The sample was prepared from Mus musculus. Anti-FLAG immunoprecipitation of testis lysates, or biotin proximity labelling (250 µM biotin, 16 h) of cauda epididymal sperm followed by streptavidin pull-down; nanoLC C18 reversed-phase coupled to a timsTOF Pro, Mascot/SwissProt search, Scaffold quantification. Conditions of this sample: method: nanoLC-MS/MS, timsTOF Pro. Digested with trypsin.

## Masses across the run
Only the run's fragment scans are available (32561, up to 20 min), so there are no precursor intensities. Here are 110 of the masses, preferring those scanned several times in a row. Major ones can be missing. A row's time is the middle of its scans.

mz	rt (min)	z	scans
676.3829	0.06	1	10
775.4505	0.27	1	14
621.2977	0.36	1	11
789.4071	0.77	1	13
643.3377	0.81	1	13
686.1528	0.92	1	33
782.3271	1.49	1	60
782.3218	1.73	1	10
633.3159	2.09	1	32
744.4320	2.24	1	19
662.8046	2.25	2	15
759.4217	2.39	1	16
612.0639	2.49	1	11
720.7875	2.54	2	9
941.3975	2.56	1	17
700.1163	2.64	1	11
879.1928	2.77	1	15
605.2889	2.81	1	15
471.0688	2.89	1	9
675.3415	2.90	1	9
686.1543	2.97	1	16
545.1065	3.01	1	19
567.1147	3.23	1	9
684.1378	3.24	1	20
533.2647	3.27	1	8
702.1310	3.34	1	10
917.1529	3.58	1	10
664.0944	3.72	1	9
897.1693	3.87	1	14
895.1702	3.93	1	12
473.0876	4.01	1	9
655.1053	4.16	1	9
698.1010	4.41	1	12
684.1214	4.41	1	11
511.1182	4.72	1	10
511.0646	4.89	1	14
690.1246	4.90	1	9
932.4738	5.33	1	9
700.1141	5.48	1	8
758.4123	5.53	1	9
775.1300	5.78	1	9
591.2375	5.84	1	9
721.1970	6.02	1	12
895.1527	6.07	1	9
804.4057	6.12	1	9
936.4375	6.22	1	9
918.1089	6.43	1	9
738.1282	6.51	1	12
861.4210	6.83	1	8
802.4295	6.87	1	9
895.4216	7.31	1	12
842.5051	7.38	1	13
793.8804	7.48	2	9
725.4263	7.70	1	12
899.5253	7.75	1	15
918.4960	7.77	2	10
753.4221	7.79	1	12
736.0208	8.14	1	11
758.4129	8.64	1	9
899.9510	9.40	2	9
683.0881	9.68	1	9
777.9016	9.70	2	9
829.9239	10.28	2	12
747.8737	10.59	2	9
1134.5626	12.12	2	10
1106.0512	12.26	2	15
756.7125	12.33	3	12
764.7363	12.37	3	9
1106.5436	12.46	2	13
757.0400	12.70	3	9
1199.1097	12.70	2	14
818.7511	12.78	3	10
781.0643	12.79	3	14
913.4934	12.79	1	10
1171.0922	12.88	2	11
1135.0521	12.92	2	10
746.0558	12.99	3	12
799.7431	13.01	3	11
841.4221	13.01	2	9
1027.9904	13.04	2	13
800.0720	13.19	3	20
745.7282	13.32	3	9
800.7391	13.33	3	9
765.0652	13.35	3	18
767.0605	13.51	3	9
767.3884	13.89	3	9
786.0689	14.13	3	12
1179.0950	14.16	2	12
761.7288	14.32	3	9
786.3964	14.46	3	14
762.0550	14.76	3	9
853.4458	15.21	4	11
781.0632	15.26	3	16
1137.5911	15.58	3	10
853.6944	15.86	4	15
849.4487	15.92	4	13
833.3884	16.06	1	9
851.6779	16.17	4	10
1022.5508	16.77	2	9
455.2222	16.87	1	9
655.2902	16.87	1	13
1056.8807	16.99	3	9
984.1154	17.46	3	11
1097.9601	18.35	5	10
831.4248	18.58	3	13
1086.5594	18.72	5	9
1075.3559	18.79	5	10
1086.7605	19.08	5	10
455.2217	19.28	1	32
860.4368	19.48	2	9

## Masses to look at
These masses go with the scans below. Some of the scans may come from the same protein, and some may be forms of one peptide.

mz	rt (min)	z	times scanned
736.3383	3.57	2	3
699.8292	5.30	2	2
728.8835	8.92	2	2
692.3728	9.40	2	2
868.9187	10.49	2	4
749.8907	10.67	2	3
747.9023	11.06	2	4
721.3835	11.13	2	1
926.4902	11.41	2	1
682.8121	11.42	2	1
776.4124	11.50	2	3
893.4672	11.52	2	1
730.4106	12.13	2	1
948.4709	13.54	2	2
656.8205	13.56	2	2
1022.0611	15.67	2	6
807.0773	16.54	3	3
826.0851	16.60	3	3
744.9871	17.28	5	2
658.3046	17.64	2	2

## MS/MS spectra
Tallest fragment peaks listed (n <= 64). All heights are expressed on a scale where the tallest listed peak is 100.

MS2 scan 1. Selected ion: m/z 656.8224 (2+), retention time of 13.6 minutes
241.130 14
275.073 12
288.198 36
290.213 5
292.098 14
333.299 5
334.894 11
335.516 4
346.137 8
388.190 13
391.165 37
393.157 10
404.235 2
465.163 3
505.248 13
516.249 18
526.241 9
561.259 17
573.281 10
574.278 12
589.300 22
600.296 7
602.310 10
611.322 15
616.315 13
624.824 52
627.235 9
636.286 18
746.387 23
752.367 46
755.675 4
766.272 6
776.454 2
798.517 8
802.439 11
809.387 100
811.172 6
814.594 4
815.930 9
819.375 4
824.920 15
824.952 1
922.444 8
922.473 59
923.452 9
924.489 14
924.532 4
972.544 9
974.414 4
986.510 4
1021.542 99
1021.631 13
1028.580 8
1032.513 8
Putative peptide: [+57.0215]-SM[+15.9949]VLGYWDIR
Estimated confidence: strong, 85%
Runners-up: another sequence or form [very weak, 15%]
From: Glutathione S-transferase Mu 5 (Gstm5, P48774)
Fragment assignments: {"y2": 288.198, "y4": 589.300, "y5": 752.367, "y6": 809.387, "y7": 922.473, "y8": 1021.542, "b2": 292.098, "b3": 391.165, "b5": 561.259}

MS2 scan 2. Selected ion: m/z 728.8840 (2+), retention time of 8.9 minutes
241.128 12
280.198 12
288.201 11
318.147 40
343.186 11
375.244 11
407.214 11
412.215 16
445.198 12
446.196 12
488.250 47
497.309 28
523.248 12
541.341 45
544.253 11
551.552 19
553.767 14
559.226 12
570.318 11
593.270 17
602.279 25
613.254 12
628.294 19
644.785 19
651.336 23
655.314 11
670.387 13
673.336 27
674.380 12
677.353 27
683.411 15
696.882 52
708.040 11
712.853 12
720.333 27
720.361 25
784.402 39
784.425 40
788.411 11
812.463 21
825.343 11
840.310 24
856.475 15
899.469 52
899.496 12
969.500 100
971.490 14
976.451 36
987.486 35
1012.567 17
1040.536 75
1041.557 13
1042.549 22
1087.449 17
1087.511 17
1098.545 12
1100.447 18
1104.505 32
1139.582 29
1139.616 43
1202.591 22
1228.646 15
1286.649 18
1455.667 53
Putative peptide: [+57.0215]-IM[+15.9949]VANANEPGVLR
Estimated confidence: strong, 90%
From: Calmegin (Clgn, P52194)
Fragment assignments: {"y2": 288.201, "y5": 541.341, "y6": 670.387, "y7": 784.425, "y9": 969.500, "y10": 1040.536, "y11": 1139.616, "y11^2": 570.318, "y12": 1286.649, "b2": 318.147, "b4": 488.250, "b6": 673.336, "b6-18": 655.314, "parent-64^2": 696.882, "parent-17^2": 720.361}

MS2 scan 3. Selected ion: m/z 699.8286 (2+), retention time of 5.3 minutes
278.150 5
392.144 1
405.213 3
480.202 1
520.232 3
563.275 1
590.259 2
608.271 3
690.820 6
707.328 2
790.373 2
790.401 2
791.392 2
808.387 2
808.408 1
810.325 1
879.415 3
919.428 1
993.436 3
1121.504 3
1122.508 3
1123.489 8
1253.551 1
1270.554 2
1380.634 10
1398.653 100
Putative peptide: KFEDATVQSDMK
Estimated confidence: very strong, 99%
From: Heat shock-related 70 kDa protein 2 (Hspa2, P17156)
Fragment assignments: {"y2": 278.150, "y4": 480.202, "y5": 608.271, "y6": 707.328, "y7": 808.387, "y8": 879.415, "y10": 1123.489, "y11": 1270.554, "b3": 405.213, "b4": 520.232, "b7": 791.392, "b10": 1121.504, "y5-18": 590.259, "y7-18": 790.373, "y11-17": 1253.551, "parent-18^2": 690.820, "parent": 1398.653, "internal FED": 392.144, "b10 iso1": 1122.508}

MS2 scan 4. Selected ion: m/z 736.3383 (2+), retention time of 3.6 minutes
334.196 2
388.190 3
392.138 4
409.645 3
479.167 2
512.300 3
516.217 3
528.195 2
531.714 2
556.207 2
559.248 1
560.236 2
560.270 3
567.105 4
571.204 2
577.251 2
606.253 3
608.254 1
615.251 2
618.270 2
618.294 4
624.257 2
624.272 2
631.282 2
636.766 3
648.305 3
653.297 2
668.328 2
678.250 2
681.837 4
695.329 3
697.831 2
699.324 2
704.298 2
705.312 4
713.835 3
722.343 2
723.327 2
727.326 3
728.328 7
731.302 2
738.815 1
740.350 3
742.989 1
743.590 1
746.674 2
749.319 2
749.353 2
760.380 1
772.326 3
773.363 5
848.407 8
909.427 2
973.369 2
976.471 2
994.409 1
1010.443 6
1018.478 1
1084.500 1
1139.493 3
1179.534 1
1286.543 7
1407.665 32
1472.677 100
Putative peptide: [+57.0215]-KFEDATVQSDM[+15.9949]K
Estimated confidence: moderate, 75%
Runners-up: K[+57.0215]FEDATVQSDM[+15.9949]K [very weak, 10%]
The doubt is over which residue is modified.
From: Heat shock-related 70 kDa protein 2 (Hspa2, P17156)
Fragment assignments (best match): {"y5": 624.272, "y6": 723.327, "y9": 1010.443, "y10": 1139.493, "y11": 1286.543, "b4": 577.251, "b5": 648.305, "b6": 749.353, "b7": 848.407, "b8": 976.471, "y5-64": 560.270, "y5-18": 606.253, "y6-18": 705.312, "y7-64": 760.380, "b4-18": 559.248, "b4-17": 560.236, "b5-17": 631.282, "parent-18^2": 727.326}

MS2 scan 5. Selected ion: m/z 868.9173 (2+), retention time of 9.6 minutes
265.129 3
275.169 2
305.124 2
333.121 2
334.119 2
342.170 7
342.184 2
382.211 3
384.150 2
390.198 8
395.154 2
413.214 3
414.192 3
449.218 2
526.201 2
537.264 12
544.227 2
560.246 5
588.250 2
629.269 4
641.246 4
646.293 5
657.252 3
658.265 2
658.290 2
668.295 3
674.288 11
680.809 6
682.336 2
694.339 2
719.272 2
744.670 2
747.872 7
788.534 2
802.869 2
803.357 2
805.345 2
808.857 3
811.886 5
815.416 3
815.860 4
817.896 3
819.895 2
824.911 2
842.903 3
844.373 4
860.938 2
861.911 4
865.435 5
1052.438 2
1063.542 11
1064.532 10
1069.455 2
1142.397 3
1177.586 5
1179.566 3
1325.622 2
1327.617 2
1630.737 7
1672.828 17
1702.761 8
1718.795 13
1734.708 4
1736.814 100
Putative peptide: NQVAM[+15.9949]NPTNTIFD[+57.0215]AK
Estimated confidence: weak, 50%
Runners-up: NQVAM[+15.9949]NPTNTIFDAK[+57.0215] [very weak, 15%]; another sequence or form [very weak, 35%]
The doubt is over which residue is modified.
From: Heat shock-related 70 kDa protein 2 (Hspa2, P17156), if the peptide is right
Fragment assignments (best match): {"y3": 390.198, "y4": 537.264, "y7": 865.435, "y9": 1063.542, "y10": 1177.586, "y13^2": 747.872, "y14^2": 811.886, "b3": 342.184, "b4": 413.214, "b5": 560.246, "b6": 674.288, "b10-18": 1069.455, "a6": 646.293, "parent": 1736.814, "internal AM[+15.9949]N": 333.121}

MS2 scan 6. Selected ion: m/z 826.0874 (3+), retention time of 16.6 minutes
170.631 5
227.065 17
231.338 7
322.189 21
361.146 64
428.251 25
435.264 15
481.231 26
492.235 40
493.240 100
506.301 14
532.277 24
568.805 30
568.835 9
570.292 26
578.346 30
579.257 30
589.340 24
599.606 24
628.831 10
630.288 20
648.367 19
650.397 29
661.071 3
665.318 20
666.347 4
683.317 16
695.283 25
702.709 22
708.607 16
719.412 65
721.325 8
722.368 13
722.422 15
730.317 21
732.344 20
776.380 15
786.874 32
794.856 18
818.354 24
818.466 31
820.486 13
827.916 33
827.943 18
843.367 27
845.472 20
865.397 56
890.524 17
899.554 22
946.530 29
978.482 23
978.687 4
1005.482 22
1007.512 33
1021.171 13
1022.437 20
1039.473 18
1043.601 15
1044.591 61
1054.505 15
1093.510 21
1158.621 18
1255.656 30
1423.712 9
Putative peptide: [+57.0215]-ASYISSAQLDQPDPGAVAAAAIFR
Estimated confidence: weak, 40%
Runners-up: another sequence or form [weak, 60%]
From: Triokinase/FMN cyclase (Tkfc, Q8VC30), if the peptide is right
Fragment assignments: {"y2": 322.189, "y3": 435.264, "y4": 506.301, "y6": 648.367, "y7": 719.412, "y8": 818.466, "y10": 946.530, "y11": 1043.601, "y12": 1158.621, "y13": 1255.656, "b4": 492.235, "b8": 865.397, "b9": 978.482, "b10": 1093.510, "b3-18": 361.146}

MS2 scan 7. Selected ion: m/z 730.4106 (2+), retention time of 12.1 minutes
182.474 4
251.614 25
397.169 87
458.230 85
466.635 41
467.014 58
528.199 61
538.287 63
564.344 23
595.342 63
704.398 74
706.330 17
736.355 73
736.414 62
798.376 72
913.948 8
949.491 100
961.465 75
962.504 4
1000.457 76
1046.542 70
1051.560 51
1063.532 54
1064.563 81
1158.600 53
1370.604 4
Putative peptide: ALVINTNPVEVYK
Estimated confidence: strong, 90%
From: Ras GTPase-activating-like protein IQGAP2 (Iqgap2, Q3UQ44)
Fragment assignments: {"y4": 538.287, "y8": 949.491, "y9": 1063.532, "b10": 1051.560, "y10-18": 1158.600, "b6-17": 595.342}

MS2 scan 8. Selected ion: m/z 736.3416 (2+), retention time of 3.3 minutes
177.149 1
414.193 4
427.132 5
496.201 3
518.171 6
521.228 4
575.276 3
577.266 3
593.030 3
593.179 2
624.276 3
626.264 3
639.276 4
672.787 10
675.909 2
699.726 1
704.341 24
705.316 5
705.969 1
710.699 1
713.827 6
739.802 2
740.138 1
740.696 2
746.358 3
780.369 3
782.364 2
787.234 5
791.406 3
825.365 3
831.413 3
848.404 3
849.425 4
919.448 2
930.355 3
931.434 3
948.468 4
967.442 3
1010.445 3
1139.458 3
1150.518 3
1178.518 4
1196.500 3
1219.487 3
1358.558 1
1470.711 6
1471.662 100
Putative peptide: KFE[+57.0215]DATVQSDM[+15.9949]K
Estimated confidence: very weak, 35%
Runners-up: another sequence or form [moderate, 65%]
From: Heat shock-related 70 kDa protein 2 (Hspa2, P17156), if the peptide is right
Fragment assignments: {"y4": 496.201, "y5": 624.276, "y9": 1010.445, "y10": 1196.500, "b4": 577.266, "b7": 848.404, "b10": 1178.518, "y6-18": 705.316, "y8-64": 831.413, "parent": 1471.662}

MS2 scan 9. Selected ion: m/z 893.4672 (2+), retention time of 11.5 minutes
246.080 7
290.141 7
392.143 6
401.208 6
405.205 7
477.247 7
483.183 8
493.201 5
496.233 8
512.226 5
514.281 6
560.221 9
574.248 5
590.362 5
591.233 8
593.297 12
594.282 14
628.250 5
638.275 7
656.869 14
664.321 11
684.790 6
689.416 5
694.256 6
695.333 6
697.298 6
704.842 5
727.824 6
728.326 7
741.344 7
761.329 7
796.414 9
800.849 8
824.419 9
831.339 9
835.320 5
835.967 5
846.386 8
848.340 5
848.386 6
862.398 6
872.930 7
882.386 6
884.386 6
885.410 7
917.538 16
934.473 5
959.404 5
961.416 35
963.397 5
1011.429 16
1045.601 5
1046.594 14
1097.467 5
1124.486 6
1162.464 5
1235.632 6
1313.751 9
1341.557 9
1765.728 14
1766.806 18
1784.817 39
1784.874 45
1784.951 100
Putative peptide: DTQEPGIQAGTVTIISR
Estimated confidence: strong, 90%
From: Nectin-2 (Nectin2, P32507)
Fragment assignments: {"y9": 917.538, "y10": 1045.601, "y16^2": 835.967, "b6": 628.250, "b7": 741.344}

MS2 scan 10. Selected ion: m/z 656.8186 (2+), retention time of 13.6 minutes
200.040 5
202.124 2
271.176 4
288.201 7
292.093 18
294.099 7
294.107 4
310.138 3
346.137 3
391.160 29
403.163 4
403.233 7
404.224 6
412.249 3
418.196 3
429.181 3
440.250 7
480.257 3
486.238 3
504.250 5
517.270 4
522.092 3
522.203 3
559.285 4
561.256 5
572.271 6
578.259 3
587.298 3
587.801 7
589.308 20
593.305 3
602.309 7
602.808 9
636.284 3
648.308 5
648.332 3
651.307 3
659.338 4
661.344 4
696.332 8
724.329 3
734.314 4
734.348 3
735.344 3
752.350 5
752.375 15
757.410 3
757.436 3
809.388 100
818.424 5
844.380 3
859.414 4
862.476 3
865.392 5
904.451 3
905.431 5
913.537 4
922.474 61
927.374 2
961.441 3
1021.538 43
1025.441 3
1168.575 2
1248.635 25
The same precursor as scan 1 and at about the same time. The peaks in common include scan 1's b3, b5, y2, y4, y5, y6, y7 and y8.
Putative peptide: [+57.0215]-SM[+15.9949]VLGYWDIR
Estimated confidence: strong, 85%
Runners-up: another sequence or form [very weak, 15%]
From: Glutathione S-transferase Mu 5 (Gstm5, P48774)
Fragment assignments: {"y2": 288.201, "y3": 403.233, "y4": 589.308, "y5": 752.375, "y6": 809.388, "y7": 922.474, "y8": 1021.538, "y9": 1168.575, "b2": 292.093, "b3": 391.160, "b4": 504.250, "b5": 561.256, "b6": 724.329, "b8": 1025.441, "y2-17": 271.176, "y4-17": 572.271, "y5-18": 734.348, "y5-17": 735.344, "y7-18": 904.451, "y7-17": 905.431, "b4-64": 440.250, "b4-18": 486.238, "b8-64": 961.441, "a6": 696.332, "parent-17^2": 648.308, "internal YWDI": 578.259}

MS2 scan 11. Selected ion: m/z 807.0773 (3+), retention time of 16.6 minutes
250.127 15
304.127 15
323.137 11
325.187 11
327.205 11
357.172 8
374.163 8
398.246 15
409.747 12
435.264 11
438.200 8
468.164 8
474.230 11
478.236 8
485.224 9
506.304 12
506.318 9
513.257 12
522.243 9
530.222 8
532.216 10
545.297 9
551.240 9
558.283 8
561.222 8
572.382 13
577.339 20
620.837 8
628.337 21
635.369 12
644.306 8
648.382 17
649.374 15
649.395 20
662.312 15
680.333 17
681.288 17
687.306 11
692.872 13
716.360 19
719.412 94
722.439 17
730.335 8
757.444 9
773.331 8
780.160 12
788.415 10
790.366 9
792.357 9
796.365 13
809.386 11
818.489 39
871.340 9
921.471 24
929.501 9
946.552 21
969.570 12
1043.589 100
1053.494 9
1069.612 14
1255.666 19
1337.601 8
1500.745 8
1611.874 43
Putative peptide: ASYISSAQLDQPDPGAVAAAAIFR
Estimated confidence: very strong, 99%
From: Triokinase/FMN cyclase (Tkfc, Q8VC30)
Fragment assignments: {"y3": 435.264, "y4": 506.304, "y5": 577.339, "y6": 648.382, "y7": 719.412, "y8": 818.489, "y8^2": 409.747, "y10": 946.552, "y11": 1043.589, "y13": 1255.666, "y13^2": 628.337, "y16": 1611.874, "b5": 522.243, "b7": 680.333, "b9": 921.471, "y10-17": 929.501, "b3-18": 304.127, "b7-18": 662.312, "b8-18": 790.366, "internal PGAV": 325.187, "internal QLD": 357.172, "internal SSAQ": 374.163}

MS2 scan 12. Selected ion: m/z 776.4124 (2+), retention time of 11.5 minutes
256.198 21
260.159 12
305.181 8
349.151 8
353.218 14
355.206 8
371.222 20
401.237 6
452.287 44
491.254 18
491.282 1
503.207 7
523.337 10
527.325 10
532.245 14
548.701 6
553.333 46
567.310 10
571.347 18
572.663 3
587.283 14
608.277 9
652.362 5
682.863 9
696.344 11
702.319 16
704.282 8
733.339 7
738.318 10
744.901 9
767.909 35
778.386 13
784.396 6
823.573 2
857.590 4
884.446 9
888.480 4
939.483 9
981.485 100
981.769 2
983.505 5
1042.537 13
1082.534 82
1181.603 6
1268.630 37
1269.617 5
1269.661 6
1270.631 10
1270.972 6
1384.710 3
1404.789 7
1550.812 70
Putative peptide: [+57.0215]-LLSVTPTSEGYSIK
Estimated confidence: moderate, 75%
Runners-up: another sequence or form [very weak, 25%]
From: Adipose-secreted signaling protein (Adissp, Q9D1K7), if the peptide is right
Fragment assignments: {"y5": 567.310, "y6": 696.344, "y8": 884.446, "y9": 981.485, "y9^2": 491.254, "y10": 1082.534, "y11": 1181.603, "y12": 1268.630, "b3": 371.222, "b5": 571.347, "b10": 1042.537, "b3-18": 353.218, "b4-18": 452.287, "b5-18": 553.333, "a2": 256.198, "parent-17^2": 767.909, "internal LSVT": 401.237}

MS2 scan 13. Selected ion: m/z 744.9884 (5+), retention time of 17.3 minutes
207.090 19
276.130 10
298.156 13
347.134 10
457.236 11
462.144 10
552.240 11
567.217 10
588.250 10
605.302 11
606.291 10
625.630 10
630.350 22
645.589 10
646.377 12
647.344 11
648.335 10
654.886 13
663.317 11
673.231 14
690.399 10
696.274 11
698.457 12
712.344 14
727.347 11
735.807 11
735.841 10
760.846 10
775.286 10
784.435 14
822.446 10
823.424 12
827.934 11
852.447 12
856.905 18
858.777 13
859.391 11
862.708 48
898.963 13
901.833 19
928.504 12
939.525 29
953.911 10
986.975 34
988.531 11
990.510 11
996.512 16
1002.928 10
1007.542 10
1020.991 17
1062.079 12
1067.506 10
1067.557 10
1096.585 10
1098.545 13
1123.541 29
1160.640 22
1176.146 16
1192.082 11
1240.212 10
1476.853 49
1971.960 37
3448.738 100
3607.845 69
Putative peptide: LC[+57.0215]YNSNHENLKPQYLEQLPAQLKQFSLFLGK
Estimated confidence: strong, 90%
From: Glutathione S-transferase Mu 5 (Gstm5, P48774)
Fragment assignments: {"y8": 939.525, "y11^2": 654.886, "y12^2": 690.399, "y13": 1476.853, "y18^2": 1062.079, "y23^3": 901.833, "y30": 3607.845, "b12^2": 735.841, "b15^3": 625.630, "y11-17^2": 646.377}

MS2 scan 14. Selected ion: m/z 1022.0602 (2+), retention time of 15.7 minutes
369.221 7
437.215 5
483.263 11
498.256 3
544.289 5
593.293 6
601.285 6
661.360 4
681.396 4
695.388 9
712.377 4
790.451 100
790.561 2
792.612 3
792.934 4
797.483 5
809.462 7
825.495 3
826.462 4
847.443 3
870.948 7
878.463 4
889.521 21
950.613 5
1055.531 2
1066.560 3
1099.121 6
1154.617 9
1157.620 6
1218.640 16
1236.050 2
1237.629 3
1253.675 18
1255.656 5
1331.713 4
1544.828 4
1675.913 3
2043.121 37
Putative peptide: VVNQGTLLDDVVPPINPPR
Estimated confidence: strong, 90%
From: Calmegin (Clgn, P52194)
Fragment assignments: {"y3": 369.221, "y4": 483.263, "y7": 790.451, "y8": 889.521, "y11": 1218.640, "y12": 1331.713, "b5": 498.256, "b10": 1055.531, "b11": 1154.617, "b12": 1253.675, "y15-18^2": 792.934, "parent": 2043.121}

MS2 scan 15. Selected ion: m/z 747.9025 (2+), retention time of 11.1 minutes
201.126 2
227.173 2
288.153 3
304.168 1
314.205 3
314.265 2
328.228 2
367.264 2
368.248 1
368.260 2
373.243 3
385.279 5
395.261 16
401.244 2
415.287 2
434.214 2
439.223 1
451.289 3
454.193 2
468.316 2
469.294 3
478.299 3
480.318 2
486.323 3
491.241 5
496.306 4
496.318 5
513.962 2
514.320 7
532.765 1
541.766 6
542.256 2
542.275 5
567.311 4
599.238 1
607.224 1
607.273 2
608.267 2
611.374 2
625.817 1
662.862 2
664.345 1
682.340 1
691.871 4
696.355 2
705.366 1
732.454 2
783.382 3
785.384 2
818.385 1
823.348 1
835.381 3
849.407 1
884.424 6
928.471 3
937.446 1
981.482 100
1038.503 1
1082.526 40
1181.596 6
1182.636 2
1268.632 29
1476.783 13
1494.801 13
Putative peptide: LLSVTPTSEGYSIK
Estimated confidence: very strong, 99%
From: Adipose-secreted signaling protein (Adissp, Q9D1K7)
Fragment assignments: {"y5": 567.311, "y6": 696.355, "y7": 783.382, "y8": 884.424, "y9": 981.482, "y9^2": 491.241, "y10": 1082.526, "y10^2": 541.766, "y11": 1181.596, "y12": 1268.632, "b2": 227.173, "b3": 314.205, "b5": 514.320, "b6": 611.374, "y10-18^2": 532.765, "y12-18^2": 625.817, "b4-18": 395.261, "b5-18": 496.306, "a5": 486.323, "parent": 1494.801, "internal SVT": 288.153}

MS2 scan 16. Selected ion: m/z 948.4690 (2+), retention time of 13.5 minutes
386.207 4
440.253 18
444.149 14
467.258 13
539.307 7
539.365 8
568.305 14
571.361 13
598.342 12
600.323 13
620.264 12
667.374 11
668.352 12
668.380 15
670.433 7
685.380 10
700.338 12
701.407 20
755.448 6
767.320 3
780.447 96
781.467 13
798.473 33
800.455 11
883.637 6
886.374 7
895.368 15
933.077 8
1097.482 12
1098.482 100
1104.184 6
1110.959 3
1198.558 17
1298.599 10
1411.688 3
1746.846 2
Putative peptide: VQSAVITVPAYFN[+0.9840]DSQR
Estimated confidence: weak, 45%
Runners-up: VQSAVITVPAYFNDSQ[+0.9840]R [very weak, 25%]; another sequence or form [very weak, 30%]
The doubt is over which residue is modified.
From: Heat shock-related 70 kDa protein 2 (Hspa2, P17156), if the peptide is right
Fragment assignments (best match): {"y5": 620.264, "y6": 767.320, "y9": 1098.482, "y11": 1298.599, "y12": 1411.688, "b4": 386.207, "b8": 798.473, "b5-18": 467.258}

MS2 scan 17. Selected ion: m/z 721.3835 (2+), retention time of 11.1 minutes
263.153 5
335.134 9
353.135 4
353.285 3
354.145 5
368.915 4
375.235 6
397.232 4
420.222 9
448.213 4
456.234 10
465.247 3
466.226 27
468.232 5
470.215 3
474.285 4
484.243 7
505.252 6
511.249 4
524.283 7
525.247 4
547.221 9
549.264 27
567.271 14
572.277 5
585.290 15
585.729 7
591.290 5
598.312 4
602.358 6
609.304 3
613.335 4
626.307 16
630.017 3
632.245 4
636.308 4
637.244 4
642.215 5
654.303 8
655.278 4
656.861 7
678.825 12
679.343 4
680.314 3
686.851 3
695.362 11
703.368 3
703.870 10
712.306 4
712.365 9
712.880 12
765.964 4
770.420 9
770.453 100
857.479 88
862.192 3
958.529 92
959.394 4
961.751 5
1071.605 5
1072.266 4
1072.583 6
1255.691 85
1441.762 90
Putative peptide: EGPSLTSPAQVLSR
Estimated confidence: very strong, 99%
From: Triokinase/FMN cyclase (Tkfc, Q8VC30)
Fragment assignments: {"y3": 375.235, "y5": 602.358, "y7": 770.453, "y8": 857.479, "y9": 958.529, "y10": 1071.605, "y12": 1255.691, "y13^2": 656.861, "b5": 484.243, "b6": 585.290, "b5-18": 466.226, "b6-18": 567.271, "b7-18": 654.303, "parent-17^2": 712.880, "parent": 1441.762}

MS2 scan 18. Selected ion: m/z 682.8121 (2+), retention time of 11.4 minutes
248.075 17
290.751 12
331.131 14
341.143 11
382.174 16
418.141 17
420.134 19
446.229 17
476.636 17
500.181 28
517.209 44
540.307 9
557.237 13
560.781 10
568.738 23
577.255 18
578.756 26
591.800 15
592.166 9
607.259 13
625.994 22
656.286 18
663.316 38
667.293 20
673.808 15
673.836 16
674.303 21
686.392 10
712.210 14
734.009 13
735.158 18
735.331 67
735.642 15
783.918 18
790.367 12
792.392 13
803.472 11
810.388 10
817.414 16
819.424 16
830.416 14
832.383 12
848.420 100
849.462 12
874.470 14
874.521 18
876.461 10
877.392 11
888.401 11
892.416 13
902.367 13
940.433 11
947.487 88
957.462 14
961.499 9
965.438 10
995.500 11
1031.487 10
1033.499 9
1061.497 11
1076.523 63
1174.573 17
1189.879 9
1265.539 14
Putative peptide: C[+57.0215]QEVINW[+31.9898]LDR
Estimated confidence: very weak, 35%
Runners-up: another sequence or form [moderate, 65%]
From: Heat shock-related 70 kDa protein 2 (Hspa2, P17156), if the peptide is right
Fragment assignments: {"y5": 735.331, "y6": 848.420, "y7": 947.487, "y8": 1076.523, "b3": 418.141, "b4": 517.209, "y6-18": 830.416, "b4-17": 500.181, "parent-18^2": 673.808, "parent-17^2": 674.303}

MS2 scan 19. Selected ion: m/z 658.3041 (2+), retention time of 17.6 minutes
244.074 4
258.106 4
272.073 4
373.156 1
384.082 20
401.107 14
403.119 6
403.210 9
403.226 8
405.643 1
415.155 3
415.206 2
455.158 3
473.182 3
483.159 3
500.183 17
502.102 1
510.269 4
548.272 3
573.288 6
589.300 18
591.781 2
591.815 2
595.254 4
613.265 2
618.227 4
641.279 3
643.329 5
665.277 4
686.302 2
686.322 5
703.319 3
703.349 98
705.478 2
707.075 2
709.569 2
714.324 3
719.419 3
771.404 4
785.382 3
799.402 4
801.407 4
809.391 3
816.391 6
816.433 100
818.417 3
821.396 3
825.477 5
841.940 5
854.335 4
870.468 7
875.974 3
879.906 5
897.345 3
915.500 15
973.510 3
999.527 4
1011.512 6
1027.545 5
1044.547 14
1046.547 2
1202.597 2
Putative peptide: C[+57.0215]Q[-17.0265]EVINWLDR
Estimated confidence: strong, 90%
From: Heat shock-related 70 kDa protein 2 (Hspa2, P17156)
Fragment assignments: {"y3": 403.226, "y4": 589.300, "y5": 703.349, "y6": 816.433, "y7": 915.500, "y8": 1044.547, "b2": 272.073, "b3": 401.107, "b4": 500.183, "b5": 613.265, "y5-17": 686.322, "y6-17": 799.402, "b3-17": 384.082, "b4-17": 483.159, "b5-18": 595.254, "a2": 244.074}

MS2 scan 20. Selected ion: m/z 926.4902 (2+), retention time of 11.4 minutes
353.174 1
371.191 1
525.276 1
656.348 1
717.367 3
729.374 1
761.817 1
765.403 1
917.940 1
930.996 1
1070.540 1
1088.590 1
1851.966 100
Putative peptide: no peptide assigned

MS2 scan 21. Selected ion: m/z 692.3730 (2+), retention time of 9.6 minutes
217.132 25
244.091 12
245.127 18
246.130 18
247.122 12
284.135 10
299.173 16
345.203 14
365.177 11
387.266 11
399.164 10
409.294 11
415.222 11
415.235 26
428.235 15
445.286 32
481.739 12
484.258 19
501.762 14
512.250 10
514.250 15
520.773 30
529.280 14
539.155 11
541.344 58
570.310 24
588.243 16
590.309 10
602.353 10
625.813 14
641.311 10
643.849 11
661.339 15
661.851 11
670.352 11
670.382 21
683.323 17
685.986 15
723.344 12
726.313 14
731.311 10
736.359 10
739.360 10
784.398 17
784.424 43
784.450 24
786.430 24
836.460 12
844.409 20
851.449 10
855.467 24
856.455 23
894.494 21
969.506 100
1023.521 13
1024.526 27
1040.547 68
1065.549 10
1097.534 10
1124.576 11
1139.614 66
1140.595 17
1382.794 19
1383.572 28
Relative to scan 2, the neutral mass is about 73.02 Da lighter. Shared peaks include scan 2's y5, y6, y7, y9, y10, y11 and y11^2. Moved by the same mass: scan 2's b2 to 245.127, b4 to 415.235.
Putative peptide: IMVANANEPGVLR
Estimated confidence: very strong, 99%
From: Calmegin (Clgn, P52194)
Fragment assignments: {"y3": 387.266, "y5": 541.344, "y6": 670.382, "y7": 784.424, "y8": 855.467, "y8^2": 428.235, "y9": 969.506, "y10": 1040.547, "y10^2": 520.773, "y11": 1139.614, "y11^2": 570.310, "b2": 245.127, "b4": 415.235, "b5": 529.280, "y10-17": 1023.521, "b5-17": 512.250, "internal NE": 244.091}

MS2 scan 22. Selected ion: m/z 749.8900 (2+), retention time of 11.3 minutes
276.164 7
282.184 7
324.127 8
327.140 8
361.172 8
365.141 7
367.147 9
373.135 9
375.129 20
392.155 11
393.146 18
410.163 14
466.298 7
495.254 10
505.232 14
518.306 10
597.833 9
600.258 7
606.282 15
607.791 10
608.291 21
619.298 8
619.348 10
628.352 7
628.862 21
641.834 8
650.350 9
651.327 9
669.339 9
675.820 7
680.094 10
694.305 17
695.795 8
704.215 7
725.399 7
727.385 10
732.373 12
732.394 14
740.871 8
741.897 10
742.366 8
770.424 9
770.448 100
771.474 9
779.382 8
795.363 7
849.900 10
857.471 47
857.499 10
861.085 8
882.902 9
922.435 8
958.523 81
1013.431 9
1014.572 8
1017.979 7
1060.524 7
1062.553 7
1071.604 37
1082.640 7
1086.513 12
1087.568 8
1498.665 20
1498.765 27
Putative peptide: [+57.0215]-EGPSLTSPAQVLSR
Estimated confidence: very weak, 35%
Runners-up: another sequence or form [moderate, 65%]
From: Triokinase/FMN cyclase (Tkfc, Q8VC30), if the peptide is right
Fragment assignments: {"y7": 770.448, "y8": 857.471, "y9": 958.523, "y10": 1071.604, "y12^2": 628.352, "y12-18^2": 619.348, "b4-18": 410.163, "parent-18^2": 740.871, "parent": 1498.765}

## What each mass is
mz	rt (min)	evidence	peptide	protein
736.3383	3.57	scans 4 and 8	[+57.0215]-KFEDATVQSDM[+15.9949]K (site uncertain)	Hspa2
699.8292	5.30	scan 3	KFEDATVQSDMK	Hspa2
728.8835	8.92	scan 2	[+57.0215]-IM[+15.9949]VANANEPGVLR	Clgn
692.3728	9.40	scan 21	IMVANANEPGVLR	Clgn
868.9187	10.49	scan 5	NQVAM[+15.9949]NPTNTIFD[+57.0215]AK (uncertain)	Hspa2, if the peptide is right
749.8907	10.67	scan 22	[+57.0215]-EGPSLTSPAQVLSR (only a guess)	Tkfc, if the peptide is right
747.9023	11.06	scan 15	LLSVTPTSEGYSIK	Adissp
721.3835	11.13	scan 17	EGPSLTSPAQVLSR	Tkfc
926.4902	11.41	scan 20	unknown	-
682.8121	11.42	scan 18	C[+57.0215]QEVINW[+31.9898]LDR (only a guess)	Hspa2, if the peptide is right
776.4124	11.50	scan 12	[+57.0215]-LLSVTPTSEGYSIK (uncertain)	Adissp, if the peptide is right
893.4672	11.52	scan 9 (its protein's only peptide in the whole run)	DTQEPGIQAGTVTIISR	Nectin2 (rests on one peptide)
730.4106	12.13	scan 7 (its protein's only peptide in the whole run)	ALVINTNPVEVYK	Iqgap2 (rests on one peptide)
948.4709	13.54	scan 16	VQSAVITVPAYFN[+0.9840]DSQR (only a guess)	Hspa2, if the peptide is right
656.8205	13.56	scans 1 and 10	[+57.0215]-SM[+15.9949]VLGYWDIR	Gstm5
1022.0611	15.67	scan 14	VVNQGTLLDDVVPPINPPR	Clgn
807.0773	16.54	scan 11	ASYISSAQLDQPDPGAVAAAAIFR	Tkfc
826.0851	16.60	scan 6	[+57.0215]-ASYISSAQLDQPDPGAVAAAAIFR (only a guess)	Tkfc, if the peptide is right
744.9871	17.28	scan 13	LC[+57.0215]YNSNHENLKPQYLEQLPAQLKQFSLFLGK	Gstm5
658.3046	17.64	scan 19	C[+57.0215]Q[-17.0265]EVINWLDR	Hspa2

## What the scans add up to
- Scans 1, 10 and 13: 2 peptides of Glutathione S-transferase Mu 5 (Gstm5, P48774). These scans cover residues 5-14 and 117-147 of its 224 residues.
- Scans 2, 14 and 21: 2 peptides of Calmegin (Clgn, P52194). These scans cover residues 247-265 and 448-460 of its 611 residues.
- Scans 3, 4 and 19: 2 peptides of Heat shock-related 70 kDa protein 2 (Hspa2, P17156). These scans cover residues 78-89 and 577-586 of its 633 residues. Scans 5, 8, 16 and 18 may belong here too.
- Scans 11 and 17: 2 peptides of Triokinase/FMN cyclase (Tkfc, Q8VC30). These scans cover residues 421-434 and 544-567 of its 578 residues. Scans 6 and 22 may belong here too.